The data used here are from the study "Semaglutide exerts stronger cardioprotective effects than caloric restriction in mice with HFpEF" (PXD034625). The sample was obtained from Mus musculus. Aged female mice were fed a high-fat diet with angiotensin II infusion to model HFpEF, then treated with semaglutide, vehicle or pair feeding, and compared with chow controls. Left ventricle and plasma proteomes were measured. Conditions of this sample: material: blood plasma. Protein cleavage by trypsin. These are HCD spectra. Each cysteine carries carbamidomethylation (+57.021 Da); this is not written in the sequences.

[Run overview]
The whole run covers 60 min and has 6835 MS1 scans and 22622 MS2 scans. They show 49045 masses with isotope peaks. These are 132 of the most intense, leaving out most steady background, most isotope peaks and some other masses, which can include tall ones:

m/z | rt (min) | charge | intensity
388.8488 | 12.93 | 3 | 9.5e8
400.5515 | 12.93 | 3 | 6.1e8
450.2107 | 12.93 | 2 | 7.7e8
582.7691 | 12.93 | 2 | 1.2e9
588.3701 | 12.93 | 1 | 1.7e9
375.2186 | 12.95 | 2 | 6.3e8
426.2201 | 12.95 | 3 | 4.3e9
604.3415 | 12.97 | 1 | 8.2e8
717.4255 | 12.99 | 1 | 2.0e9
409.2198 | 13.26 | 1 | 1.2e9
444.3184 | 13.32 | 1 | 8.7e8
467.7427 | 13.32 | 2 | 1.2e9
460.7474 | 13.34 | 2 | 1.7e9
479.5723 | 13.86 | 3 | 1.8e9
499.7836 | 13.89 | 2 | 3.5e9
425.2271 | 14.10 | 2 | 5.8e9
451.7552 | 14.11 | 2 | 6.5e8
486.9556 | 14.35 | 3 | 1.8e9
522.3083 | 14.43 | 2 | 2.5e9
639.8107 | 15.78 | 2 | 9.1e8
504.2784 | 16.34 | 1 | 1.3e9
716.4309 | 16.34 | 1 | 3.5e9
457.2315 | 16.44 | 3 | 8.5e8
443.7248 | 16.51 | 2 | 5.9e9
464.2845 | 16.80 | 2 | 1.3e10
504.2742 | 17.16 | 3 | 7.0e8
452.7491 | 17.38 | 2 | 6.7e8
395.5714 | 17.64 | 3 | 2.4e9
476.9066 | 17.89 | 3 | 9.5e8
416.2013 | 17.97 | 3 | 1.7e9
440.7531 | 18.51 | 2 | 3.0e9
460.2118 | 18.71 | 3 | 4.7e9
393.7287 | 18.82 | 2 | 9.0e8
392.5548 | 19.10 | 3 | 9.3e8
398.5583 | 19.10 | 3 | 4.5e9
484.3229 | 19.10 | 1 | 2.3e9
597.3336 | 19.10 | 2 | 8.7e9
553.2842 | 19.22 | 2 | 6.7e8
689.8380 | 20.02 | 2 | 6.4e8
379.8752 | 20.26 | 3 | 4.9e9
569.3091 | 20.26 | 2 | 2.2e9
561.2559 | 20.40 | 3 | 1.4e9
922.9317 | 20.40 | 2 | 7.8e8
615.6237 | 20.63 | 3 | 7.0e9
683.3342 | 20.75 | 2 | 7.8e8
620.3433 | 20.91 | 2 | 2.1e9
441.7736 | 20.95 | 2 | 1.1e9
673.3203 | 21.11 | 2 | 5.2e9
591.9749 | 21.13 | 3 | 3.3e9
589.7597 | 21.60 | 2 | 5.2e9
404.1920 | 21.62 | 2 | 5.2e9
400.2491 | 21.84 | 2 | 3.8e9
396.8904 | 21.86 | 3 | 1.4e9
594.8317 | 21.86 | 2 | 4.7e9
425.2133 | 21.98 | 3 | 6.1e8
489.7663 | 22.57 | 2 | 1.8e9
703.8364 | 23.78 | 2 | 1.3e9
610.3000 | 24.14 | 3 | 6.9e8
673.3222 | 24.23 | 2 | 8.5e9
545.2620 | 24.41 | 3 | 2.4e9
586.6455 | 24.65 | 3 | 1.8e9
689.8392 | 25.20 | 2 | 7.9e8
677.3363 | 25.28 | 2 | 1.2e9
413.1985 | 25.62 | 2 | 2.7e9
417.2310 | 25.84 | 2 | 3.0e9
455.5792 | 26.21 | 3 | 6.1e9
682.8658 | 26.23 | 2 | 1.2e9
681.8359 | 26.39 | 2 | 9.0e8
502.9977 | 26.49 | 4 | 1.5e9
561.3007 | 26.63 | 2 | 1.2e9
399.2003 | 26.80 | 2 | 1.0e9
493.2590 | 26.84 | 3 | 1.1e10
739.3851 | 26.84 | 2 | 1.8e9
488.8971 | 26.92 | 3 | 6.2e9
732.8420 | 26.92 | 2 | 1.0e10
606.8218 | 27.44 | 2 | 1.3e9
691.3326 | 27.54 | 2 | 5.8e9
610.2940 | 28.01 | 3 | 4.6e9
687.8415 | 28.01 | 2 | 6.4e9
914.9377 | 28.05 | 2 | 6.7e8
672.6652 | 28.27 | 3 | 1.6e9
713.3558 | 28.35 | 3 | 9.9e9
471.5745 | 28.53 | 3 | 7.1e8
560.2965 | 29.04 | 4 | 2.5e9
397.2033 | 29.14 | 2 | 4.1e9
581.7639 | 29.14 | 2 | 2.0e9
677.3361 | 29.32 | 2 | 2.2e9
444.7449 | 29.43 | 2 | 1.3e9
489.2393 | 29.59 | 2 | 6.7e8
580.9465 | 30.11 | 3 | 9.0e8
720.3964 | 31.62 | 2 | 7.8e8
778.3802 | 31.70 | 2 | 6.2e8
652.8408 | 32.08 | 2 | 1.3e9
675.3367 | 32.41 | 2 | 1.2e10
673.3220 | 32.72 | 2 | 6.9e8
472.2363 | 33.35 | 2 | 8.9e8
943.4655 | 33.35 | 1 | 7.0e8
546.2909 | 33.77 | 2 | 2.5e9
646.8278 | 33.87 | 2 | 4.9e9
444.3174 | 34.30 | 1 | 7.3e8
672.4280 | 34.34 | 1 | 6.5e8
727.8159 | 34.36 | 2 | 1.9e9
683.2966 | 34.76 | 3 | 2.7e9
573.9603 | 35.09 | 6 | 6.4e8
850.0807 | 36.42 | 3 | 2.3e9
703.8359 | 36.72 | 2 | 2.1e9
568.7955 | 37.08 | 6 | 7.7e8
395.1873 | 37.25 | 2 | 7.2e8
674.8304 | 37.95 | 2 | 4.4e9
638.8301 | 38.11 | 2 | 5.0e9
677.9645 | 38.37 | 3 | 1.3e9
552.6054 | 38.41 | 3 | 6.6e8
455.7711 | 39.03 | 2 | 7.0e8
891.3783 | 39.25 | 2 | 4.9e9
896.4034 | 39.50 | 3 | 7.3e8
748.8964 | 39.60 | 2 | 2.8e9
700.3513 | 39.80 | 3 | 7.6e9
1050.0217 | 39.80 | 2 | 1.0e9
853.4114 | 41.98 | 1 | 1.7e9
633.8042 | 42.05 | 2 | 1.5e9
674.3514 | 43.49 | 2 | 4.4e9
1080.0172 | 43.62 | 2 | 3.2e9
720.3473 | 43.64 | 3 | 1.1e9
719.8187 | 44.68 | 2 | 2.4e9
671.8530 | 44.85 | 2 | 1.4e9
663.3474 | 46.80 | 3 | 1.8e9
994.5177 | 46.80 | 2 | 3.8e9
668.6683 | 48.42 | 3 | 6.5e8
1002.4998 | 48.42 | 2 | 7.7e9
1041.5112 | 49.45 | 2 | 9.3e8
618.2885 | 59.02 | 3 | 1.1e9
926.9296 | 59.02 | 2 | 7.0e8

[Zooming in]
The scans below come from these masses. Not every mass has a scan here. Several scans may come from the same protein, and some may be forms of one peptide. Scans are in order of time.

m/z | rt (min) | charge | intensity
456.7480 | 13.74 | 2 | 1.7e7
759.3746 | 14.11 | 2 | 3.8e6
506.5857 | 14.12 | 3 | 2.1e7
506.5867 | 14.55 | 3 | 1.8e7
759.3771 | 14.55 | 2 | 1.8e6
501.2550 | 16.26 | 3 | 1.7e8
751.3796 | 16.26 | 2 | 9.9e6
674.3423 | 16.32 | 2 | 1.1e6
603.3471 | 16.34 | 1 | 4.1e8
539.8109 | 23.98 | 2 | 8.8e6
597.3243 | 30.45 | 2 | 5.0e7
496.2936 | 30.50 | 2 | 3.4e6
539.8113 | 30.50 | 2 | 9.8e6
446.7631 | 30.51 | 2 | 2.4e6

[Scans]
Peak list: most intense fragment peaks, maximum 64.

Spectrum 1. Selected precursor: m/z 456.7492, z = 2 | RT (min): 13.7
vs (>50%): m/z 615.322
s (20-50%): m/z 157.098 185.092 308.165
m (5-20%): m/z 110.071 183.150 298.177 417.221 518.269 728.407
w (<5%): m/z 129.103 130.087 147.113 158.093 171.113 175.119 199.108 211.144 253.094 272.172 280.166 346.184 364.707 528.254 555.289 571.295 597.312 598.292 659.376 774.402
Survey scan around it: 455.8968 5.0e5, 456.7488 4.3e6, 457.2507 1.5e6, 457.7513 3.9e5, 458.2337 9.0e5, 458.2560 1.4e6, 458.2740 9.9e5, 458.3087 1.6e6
Sequence: SPLPTANGR
Estimated confidence: high
Labelled peaks: y1 = 175.119, y3 = 346.184, y4 = 417.221, y5 = 518.269, y6 = 615.322, y6²⁺ = 308.165, y7 = 728.407, y7²⁺ = 364.707, b2 = 185.092, b3 = 298.177, y1-NH3 = 158.093, y6-H2O = 597.312, y6-NH3 = 598.292, b3-H2O = 280.166, a2 = 157.098, int. PT-CO = 171.113, int. PL-CO = 183.150, int. PT = 199.108, int. PL = 211.144

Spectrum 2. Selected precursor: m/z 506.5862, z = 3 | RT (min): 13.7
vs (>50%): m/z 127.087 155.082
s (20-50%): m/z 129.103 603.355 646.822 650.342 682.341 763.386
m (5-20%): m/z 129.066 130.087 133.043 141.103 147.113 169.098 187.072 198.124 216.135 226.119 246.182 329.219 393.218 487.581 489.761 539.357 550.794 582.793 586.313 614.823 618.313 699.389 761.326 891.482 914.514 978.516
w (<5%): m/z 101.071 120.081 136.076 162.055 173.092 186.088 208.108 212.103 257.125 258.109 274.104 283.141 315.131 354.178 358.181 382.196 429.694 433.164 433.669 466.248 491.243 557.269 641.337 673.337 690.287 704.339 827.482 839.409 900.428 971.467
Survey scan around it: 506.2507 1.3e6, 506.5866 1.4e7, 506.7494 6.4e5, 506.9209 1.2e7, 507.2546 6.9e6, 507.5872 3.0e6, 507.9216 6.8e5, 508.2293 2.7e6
Sequence: GPAGAGESKCPLM[Oxidation]VK
Estimated confidence: high
Labelled peaks: y1 = 147.113, y2 = 246.182, y3 = 393.218, y5 = 603.355, y6 = 763.386, y6²⁺ = 382.196, y7 = 891.482, y8 = 978.516, y8²⁺ = 489.761, y10²⁺ = 582.793, y11²⁺ = 618.313, y12²⁺ = 646.822, y13²⁺ = 682.341, y14³⁺ = 487.581, b2 = 155.082, b3 = 226.119, b4 = 283.141, b5 = 354.178, y1-H2O = 129.103, y1-NH3 = 130.087, y3-CH4SO = 329.219, y5-CH4SO = 539.357, y6-CH4SO = 699.389, y7-CH4SO = 827.482, y8-CH4SO = 914.514, y10-CH4SO²⁺ = 550.794, y11-CH4SO²⁺ = 586.313, y12-CH4SO²⁺ = 614.823, y13-CH4SO²⁺ = 650.342, y13-H2O²⁺ = 673.337, b3-H2O = 208.108, a2 = 127.087, a3 = 198.124, int. AG-CO = 101.071, int. AG = 129.066, int. PA-CO = 141.103, int. PA = 169.098, int. GAG = 186.088, int. GE = 187.072, int. SK = 216.135, int. AGAG = 257.125, int. AGE = 258.109, int. GES = 274.104, int. GAGE = 315.131, int. PLM[Oxidation] = 358.181, imm. C(cam) = 133.043

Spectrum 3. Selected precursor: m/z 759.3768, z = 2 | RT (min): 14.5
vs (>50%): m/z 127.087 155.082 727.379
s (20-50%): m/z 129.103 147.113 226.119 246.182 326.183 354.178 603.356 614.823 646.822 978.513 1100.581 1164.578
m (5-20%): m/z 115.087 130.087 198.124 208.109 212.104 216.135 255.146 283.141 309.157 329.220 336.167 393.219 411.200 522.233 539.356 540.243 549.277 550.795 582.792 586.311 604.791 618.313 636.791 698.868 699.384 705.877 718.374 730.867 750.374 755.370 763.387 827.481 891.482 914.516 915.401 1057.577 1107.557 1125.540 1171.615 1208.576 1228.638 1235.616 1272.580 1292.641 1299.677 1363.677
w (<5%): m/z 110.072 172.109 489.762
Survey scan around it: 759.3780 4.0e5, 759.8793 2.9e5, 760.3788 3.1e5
The same neutral mass as scan 2, at another charge. Shared peaks include that scan's y5, y6, y7, y8, y8²⁺, y10²⁺, y11²⁺ and y12²⁺.
Sequence: GPAGAGESKCPLM[Oxidation]VK
Estimated confidence: high
Labelled peaks: y1 = 147.113, y2 = 246.182, y3 = 393.219, y5 = 603.356, y6 = 763.387, y7 = 891.482, y8 = 978.513, y8²⁺ = 489.762, y9 = 1107.557, y10 = 1164.578, y10²⁺ = 582.792, y11 = 1235.616, y11²⁺ = 618.313, y12 = 1292.641, y12²⁺ = 646.822, y13 = 1363.677, y14²⁺ = 730.867, b2 = 155.082, b3 = 226.119, b4 = 283.141, b5 = 354.178, b6 = 411.200, b7 = 540.243, b9 = 755.370, b10 = 915.401, b12 = 1125.540, b13 = 1272.580, b13²⁺ = 636.791, y1-H2O = 129.103, y1-NH3 = 130.087, y3-CH4SO = 329.220, y5-CH4SO = 539.356, y6-CH4SO = 699.384, y7-CH4SO = 827.481, y8-CH4SO = 914.516, y10-CH4SO = 1100.581, y10-CH4SO²⁺ = 550.795, y11-CH4SO = 1171.615, y11-CH4SO²⁺ = 586.311, y12-CH4SO = 1228.638, y12-CH4SO²⁺ = 614.823, y13-CH4SO = 1299.677, y14-CH4SO²⁺ = 698.868, b3-H2O = 208.109, b5-H2O = 336.167, b7-H2O = 522.233, b13-CH4SO = 1208.576, a2 = 127.087, a3 = 198.124, a4 = 255.146, a5 = 326.183, a9 = 727.379, p-H2O²⁺ = 750.374, int. SK = 216.135

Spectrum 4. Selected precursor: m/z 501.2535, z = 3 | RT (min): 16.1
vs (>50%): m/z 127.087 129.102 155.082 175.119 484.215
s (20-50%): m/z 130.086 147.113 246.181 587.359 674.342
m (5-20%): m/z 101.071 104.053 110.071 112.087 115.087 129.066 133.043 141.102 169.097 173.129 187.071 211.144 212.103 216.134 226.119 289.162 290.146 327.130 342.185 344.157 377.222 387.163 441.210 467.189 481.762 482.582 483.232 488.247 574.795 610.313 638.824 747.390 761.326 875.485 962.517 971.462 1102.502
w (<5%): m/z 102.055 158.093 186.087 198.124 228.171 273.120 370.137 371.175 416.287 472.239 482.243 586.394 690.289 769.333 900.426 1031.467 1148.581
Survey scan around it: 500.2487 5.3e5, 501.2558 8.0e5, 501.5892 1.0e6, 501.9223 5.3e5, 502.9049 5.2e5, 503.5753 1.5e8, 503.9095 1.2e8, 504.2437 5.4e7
Compared with scan 2, this peptide measures about 16.00 Da lighter. The peaks in common include that scan's b2, b3, y1 and y2. Shifted by that mass: scan 2's y3 to 377.222, y5 to 587.359, y6 to 747.390, y7 to 875.485, y8 to 962.517.
Sequence: GPAGAGESKCPLMVK
Estimated confidence: high
Labelled peaks: y1 = 147.113, y2 = 246.181, y3 = 377.222, y5 = 587.359, y6 = 747.390, y7 = 875.485, y8 = 962.517, y8²⁺ = 481.762, y10 = 1148.581, y10²⁺ = 574.795, y11²⁺ = 610.313, y12²⁺ = 638.824, y13²⁺ = 674.342, b2 = 155.082, b3 = 226.119, y1-H2O = 129.102, y1-NH3 = 130.086, y2-H2O = 228.171, a2 = 127.087, a3 = 198.124, int. AG-CO = 101.071, int. AG = 129.066, int. PA-CO = 141.102, int. PA = 169.097, int. GAG = 186.087, int. GE = 187.071, int. PL = 211.144, int. SK = 216.134, int. PLM = 342.185, int. CPL = 371.175, imm. E = 102.055, imm. M = 104.053, imm. C(cam) = 133.043

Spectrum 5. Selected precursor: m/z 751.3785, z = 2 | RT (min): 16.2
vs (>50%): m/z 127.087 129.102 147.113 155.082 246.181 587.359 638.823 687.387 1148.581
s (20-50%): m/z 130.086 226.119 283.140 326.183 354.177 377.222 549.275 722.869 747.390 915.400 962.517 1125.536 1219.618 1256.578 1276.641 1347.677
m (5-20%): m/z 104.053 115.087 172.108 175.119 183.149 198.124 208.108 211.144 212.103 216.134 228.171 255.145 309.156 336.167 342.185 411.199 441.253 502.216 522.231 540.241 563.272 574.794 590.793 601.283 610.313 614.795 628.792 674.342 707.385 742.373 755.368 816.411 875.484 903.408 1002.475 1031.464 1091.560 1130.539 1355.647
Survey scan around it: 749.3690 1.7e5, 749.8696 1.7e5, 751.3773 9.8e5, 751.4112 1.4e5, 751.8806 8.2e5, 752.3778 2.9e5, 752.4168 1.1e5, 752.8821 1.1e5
Same neutral mass as scan 4, in a different charge state and at about the same time. The peaks in common include that scan's y6, y7, y8, y10, y10²⁺, y11²⁺, y12²⁺ and y13²⁺.
Sequence: GPAGAGESKCPLMVK
Estimated confidence: high
Labelled peaks: y1 = 147.113, y2 = 246.181, y3 = 377.222, y5 = 587.359, y6 = 747.390, y7 = 875.484, y8 = 962.517, y9 = 1091.560, y10 = 1148.581, y10²⁺ = 574.794, y11 = 1219.618, y11²⁺ = 610.313, y12 = 1276.641, y12²⁺ = 638.823, y13 = 1347.677, y13²⁺ = 674.342, y14²⁺ = 722.869, b2 = 155.082, b3 = 226.119, b4 = 283.140, b5 = 354.177, b6 = 411.199, b7 = 540.241, b9 = 755.368, b10 = 915.400, b12 = 1125.536, b12²⁺ = 563.272, b13 = 1256.578, b13²⁺ = 628.792, b14 = 1355.647, y1-H2O = 129.102, y1-NH3 = 130.086, y2-H2O = 228.171, b3-H2O = 208.108, b5-H2O = 336.167, b7-H2O = 522.231, a2 = 127.087, a3 = 198.124, a4 = 255.145, a5 = 326.183, p-H2O²⁺ = 742.373, int. PL-CO = 183.149, int. PL = 211.144, int. SK = 216.134, int. PLM = 342.185, int. PLMV = 441.253, int. CPLM = 502.216, imm. M = 104.053

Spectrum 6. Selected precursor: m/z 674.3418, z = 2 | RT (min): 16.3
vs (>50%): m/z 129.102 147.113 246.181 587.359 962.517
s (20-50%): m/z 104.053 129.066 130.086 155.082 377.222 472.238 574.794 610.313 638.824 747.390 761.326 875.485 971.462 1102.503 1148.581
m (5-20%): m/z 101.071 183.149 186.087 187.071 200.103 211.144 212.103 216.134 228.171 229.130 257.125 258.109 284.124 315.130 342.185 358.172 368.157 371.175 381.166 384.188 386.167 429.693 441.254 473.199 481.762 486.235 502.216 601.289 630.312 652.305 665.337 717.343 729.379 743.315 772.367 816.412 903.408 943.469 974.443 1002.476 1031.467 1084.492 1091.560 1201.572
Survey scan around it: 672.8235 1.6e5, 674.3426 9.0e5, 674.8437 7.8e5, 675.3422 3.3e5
Compared with scan 4, this peptide measures about 154.07 Da lighter. Recurring here: that scan's y6, y7, y8, y8²⁺, y10, y10²⁺, y11²⁺ and y12²⁺.
Sequence: AGAGESKCPLMVK
Estimated confidence: high
Labelled peaks: y1 = 147.113, y2 = 246.181, y3 = 377.222, y5 = 587.359, y6 = 747.390, y7 = 875.485, y8 = 962.517, y8²⁺ = 481.762, y9 = 1091.560, y10 = 1148.581, y10²⁺ = 574.794, y11²⁺ = 610.313, y12²⁺ = 638.824, b2 = 129.066, b3 = 200.103, b4 = 257.125, b5 = 386.167, b6 = 473.199, b7 = 601.289, b8 = 761.326, b8²⁺ = 381.166, b9²⁺ = 429.693, b10 = 971.462, b10²⁺ = 486.235, b11 = 1102.503, b12 = 1201.572, y1-H2O = 129.102, y1-NH3 = 130.086, y2-H2O = 228.171, y12-NH3²⁺ = 630.312, b5-H2O = 368.157, b8-H2O = 743.315, b11-H2O = 1084.492, a2 = 101.071, a4 = 229.130, a5 = 358.172, a10 = 943.469, p-H2O²⁺ = 665.337, int. PL-CO = 183.149, int. GAG = 186.087, int. GE = 187.071, int. PL = 211.144, int. SK = 216.134, int. AGE = 258.109, int. GAGE = 315.130, int. PLM = 342.185, int. CPL = 371.175, int. PLMV = 441.254, int. CPLM = 502.216, imm. M = 104.053

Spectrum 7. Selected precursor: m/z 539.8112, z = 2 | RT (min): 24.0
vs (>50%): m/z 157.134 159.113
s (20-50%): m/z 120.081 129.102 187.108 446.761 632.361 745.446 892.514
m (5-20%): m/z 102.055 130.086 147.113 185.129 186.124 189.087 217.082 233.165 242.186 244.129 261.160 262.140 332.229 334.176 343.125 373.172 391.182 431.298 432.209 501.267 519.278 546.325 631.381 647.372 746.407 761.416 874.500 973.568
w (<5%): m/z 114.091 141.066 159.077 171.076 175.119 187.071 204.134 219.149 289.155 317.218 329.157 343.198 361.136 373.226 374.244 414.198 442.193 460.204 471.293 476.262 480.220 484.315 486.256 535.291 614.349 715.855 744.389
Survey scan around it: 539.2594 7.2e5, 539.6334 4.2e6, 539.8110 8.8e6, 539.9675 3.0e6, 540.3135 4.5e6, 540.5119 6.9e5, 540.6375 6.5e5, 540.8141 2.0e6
Sequence: SVFLIKEDK
Estimated confidence: high
Labelled peaks: y1 = 147.113, y2 = 262.140, y3 = 391.182, y4 = 519.278, y5 = 632.361, y6 = 745.446, y6²⁺ = 373.226, y7 = 892.514, y7²⁺ = 446.761, b2 = 187.108, b3 = 334.176, y1-H2O = 129.102, y1-NH3 = 130.086, y2-H2O = 244.129, y3-H2O = 373.172, y4-H2O = 501.267, y5-H2O = 614.349, y7-H2O = 874.500, y8-H2O = 973.568, a2 = 159.113, int. FL-CO = 233.165, int. IK = 242.186, int. FL = 261.160, int. FLI = 374.244, int. LIKE = 484.315, int. IKED = 486.256, imm. E = 102.055, imm. F = 120.081

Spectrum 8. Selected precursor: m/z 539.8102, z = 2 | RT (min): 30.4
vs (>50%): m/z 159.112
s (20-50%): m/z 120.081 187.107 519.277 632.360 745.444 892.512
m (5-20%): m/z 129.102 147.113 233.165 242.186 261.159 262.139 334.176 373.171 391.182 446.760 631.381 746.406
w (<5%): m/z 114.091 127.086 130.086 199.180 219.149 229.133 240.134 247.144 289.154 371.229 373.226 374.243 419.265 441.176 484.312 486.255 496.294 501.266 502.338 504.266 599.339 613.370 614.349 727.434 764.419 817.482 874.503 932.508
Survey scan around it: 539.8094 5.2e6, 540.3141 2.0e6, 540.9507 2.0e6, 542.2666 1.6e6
The same precursor as scan 7, but 6 min later. Shared peaks include that scan's y2, y3, y4, y5, y6, y6²⁺, y7 and y7²⁺.
Sequence: SVFLIKEDK
Estimated confidence: high
Labelled peaks: y1 = 147.113, y2 = 262.139, y3 = 391.182, y4 = 519.277, y5 = 632.360, y6 = 745.444, y6²⁺ = 373.226, y7 = 892.512, y7²⁺ = 446.760, y8²⁺ = 496.294, b2 = 187.107, b3 = 334.176, b7 = 817.482, b8 = 932.508, y1-H2O = 129.102, y1-NH3 = 130.086, y3-H2O = 373.171, y4-H2O = 501.266, y5-H2O = 614.349, y6-H2O = 727.434, y7-H2O = 874.503, a2 = 159.112, int. VF-CO = 219.149, int. FL-CO = 233.165, int. IK = 242.186, int. VF = 247.144, int. FL = 261.159, int. IKE = 371.229, int. FLI = 374.243, int. LIKE = 484.312, int. IKED = 486.255, int. FLIK = 502.338, imm. F = 120.081

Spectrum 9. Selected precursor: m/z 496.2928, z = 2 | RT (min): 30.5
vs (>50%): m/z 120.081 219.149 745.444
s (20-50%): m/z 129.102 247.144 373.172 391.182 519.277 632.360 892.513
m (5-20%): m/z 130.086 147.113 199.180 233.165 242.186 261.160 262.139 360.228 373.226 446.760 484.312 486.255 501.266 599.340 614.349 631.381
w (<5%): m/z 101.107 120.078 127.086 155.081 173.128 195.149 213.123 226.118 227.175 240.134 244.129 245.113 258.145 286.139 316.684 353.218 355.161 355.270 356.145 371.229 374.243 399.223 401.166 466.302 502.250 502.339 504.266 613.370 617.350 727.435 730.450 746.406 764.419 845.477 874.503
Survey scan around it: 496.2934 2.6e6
Against scan 8, this peptide measures about 87.03 Da lighter. The two peak together, so the shorter may have broken off the longer in the ion source. The peaks in common include scan 8's y2, y3, y4, y5, y6, y6²⁺, y7 and y7²⁺. Moved by the same mass: scan 8's b3 to 247.144 (b2 here), b7 to 730.450 (b6 here), b8 to 845.477 (b7 here).
Sequence: VFLIKEDK
Estimated confidence: high
Labelled peaks: y1 = 147.113, y2 = 262.139, y3 = 391.182, y4 = 519.277, y5 = 632.360, y5²⁺ = 316.684, y6 = 745.444, y6²⁺ = 373.226, y7 = 892.513, y7²⁺ = 446.760, b2 = 247.144, b3 = 360.228, b6 = 730.450, b7 = 845.477, y1-H2O = 129.102, y1-NH3 = 130.086, y2-H2O = 244.129, y2-NH3 = 245.113, y3-H2O = 373.172, y4-H2O = 501.266, y4-NH3 = 502.250, y5-H2O = 614.349, y6-H2O = 727.435, y7-H2O = 874.503, a2 = 219.149, int. LI-CO = 199.180, int. LI = 227.175, int. FL-CO = 233.165, int. KE-H2O = 240.134, int. IK = 242.186, int. KE = 258.145, int. FL = 261.160, int. IKE-H2O = 353.218, int. LIK = 355.270, int. IKE = 371.229, int. FLI = 374.243, int. LIKE = 484.312, int. IKED = 486.255, int. FLIK = 502.339, imm. K = 101.107, imm. F = 120.081

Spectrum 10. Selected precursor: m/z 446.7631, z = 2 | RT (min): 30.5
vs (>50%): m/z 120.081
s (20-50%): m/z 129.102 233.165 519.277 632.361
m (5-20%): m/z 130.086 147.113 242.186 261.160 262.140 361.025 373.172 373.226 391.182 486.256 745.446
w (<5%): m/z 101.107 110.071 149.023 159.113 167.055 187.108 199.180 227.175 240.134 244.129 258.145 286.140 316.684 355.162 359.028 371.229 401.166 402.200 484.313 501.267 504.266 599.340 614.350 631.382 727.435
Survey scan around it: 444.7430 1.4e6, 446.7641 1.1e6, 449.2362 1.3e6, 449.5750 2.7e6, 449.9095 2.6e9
Relative to scan 9, this peptide measures about 99.06 Da lighter. The two peak together, so the shorter may have broken off the longer in the ion source. The peaks in common include that scan's y1, y2, y3, y4, y5, y5²⁺, y6 and y6²⁺. Moved by the same mass: scan 9's b6 to 631.382 (b5 here).
Sequence: FLIKEDK
Estimated confidence: fairly high
Labelled peaks: y1 = 147.113, y2 = 262.140, y3 = 391.182, y4 = 519.277, y5 = 632.361, y5²⁺ = 316.684, y6 = 745.446, y6²⁺ = 373.226, b2 = 261.160, b5 = 631.382, y1-H2O = 129.102, y1-NH3 = 130.086, y2-H2O = 244.129, y3-H2O = 373.172, y4-H2O = 501.267, y6-H2O = 727.435, b5-NH3 = 614.350, a2 = 233.165, int. LI-CO = 199.180, int. LI = 227.175, int. KE-H2O = 240.134, int. IK = 242.186, int. KE = 258.145, int. IKE = 371.229, int. LIKE = 484.313, int. IKED = 486.256, imm. K = 101.107, imm. F = 120.081

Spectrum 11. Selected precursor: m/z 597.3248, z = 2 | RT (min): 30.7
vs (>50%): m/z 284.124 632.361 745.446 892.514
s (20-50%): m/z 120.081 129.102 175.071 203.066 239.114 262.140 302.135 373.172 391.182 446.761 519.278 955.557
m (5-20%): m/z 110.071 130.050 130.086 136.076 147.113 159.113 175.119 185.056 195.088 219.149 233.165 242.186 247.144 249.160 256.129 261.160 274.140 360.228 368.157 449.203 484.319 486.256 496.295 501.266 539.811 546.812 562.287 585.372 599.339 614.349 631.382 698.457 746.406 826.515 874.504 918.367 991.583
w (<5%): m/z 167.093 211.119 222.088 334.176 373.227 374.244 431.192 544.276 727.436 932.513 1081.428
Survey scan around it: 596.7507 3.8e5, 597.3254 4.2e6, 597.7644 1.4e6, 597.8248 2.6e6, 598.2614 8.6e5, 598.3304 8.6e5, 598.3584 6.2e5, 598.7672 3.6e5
Relative to scan 7, this peptide measures about 115.03 Da heavier. Recurring here: that scan's y2, y3, y4, y5, y6, y6²⁺, y7 and y7²⁺. Moved by the same mass: that scan's b2 to 302.135 (b3 here), b3 to 449.203 (b4 here).
Sequence: DSVFLIKEDK
Estimated confidence: high
Labelled peaks: y1 = 147.113, y2 = 262.140, y3 = 391.182, y4 = 519.278, y5 = 632.361, y6 = 745.446, y6²⁺ = 373.227, y7 = 892.514, y7²⁺ = 446.761, y8 = 991.583, y8²⁺ = 496.295, y9²⁺ = 539.811, b2 = 203.066, b3 = 302.135, b4 = 449.203, b5 = 562.287, b8 = 932.513, y1-H2O = 129.102, y1-NH3 = 130.086, y3-H2O = 373.172, y4-H2O = 501.266, y5-H2O = 614.349, y6-H2O = 727.436, y7-H2O = 874.504, b2-H2O = 185.056, b3-H2O = 284.124, b4-H2O = 431.192, b5-H2O = 544.276, a2 = 175.071, a3 = 274.140, int. VF-CO = 219.149, int. FL-CO = 233.165, int. IK = 242.186, int. VF = 247.144, int. FL = 261.160, int. SVF = 334.176, int. VFL = 360.228, int. FLI = 374.244, int. IKED = 486.256, imm. F = 120.081

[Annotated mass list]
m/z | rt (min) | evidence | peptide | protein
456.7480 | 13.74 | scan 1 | SPLPTANGR | Hpx
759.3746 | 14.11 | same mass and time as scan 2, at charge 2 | GPAGAGESKCPLM[Oxidation]VK | Ttr
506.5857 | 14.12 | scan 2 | GPAGAGESKCPLM[Oxidation]VK | Ttr
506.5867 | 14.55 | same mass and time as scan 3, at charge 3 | GPAGAGESKCPLM[Oxidation]VK | Ttr
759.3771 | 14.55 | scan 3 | GPAGAGESKCPLM[Oxidation]VK | Ttr
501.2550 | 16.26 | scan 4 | GPAGAGESKCPLMVK | Ttr
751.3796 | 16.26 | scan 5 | GPAGAGESKCPLMVK | Ttr
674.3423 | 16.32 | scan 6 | AGAGESKCPLMVK | Ttr
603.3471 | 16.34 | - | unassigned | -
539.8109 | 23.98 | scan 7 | SVFLIKEDK | Hpx
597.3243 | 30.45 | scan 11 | DSVFLIKEDK | Hpx
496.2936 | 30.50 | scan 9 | VFLIKEDK | Hpx
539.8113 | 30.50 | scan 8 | SVFLIKEDK | Hpx
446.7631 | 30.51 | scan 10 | FLIKEDK | Hpx

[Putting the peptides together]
- Scans 1, 7, 8, 9, 10 and 11: 5 peptides of Hemopexin (Hpx, Q91X72). These scans cover residues 24-32 and 105-114 of its 460 residues.
- Scans 2, 3, 4, 5 and 6: 2 peptides of Transthyretin (Ttr, P07309). These scans cover residues 21-35 of its 147 residues.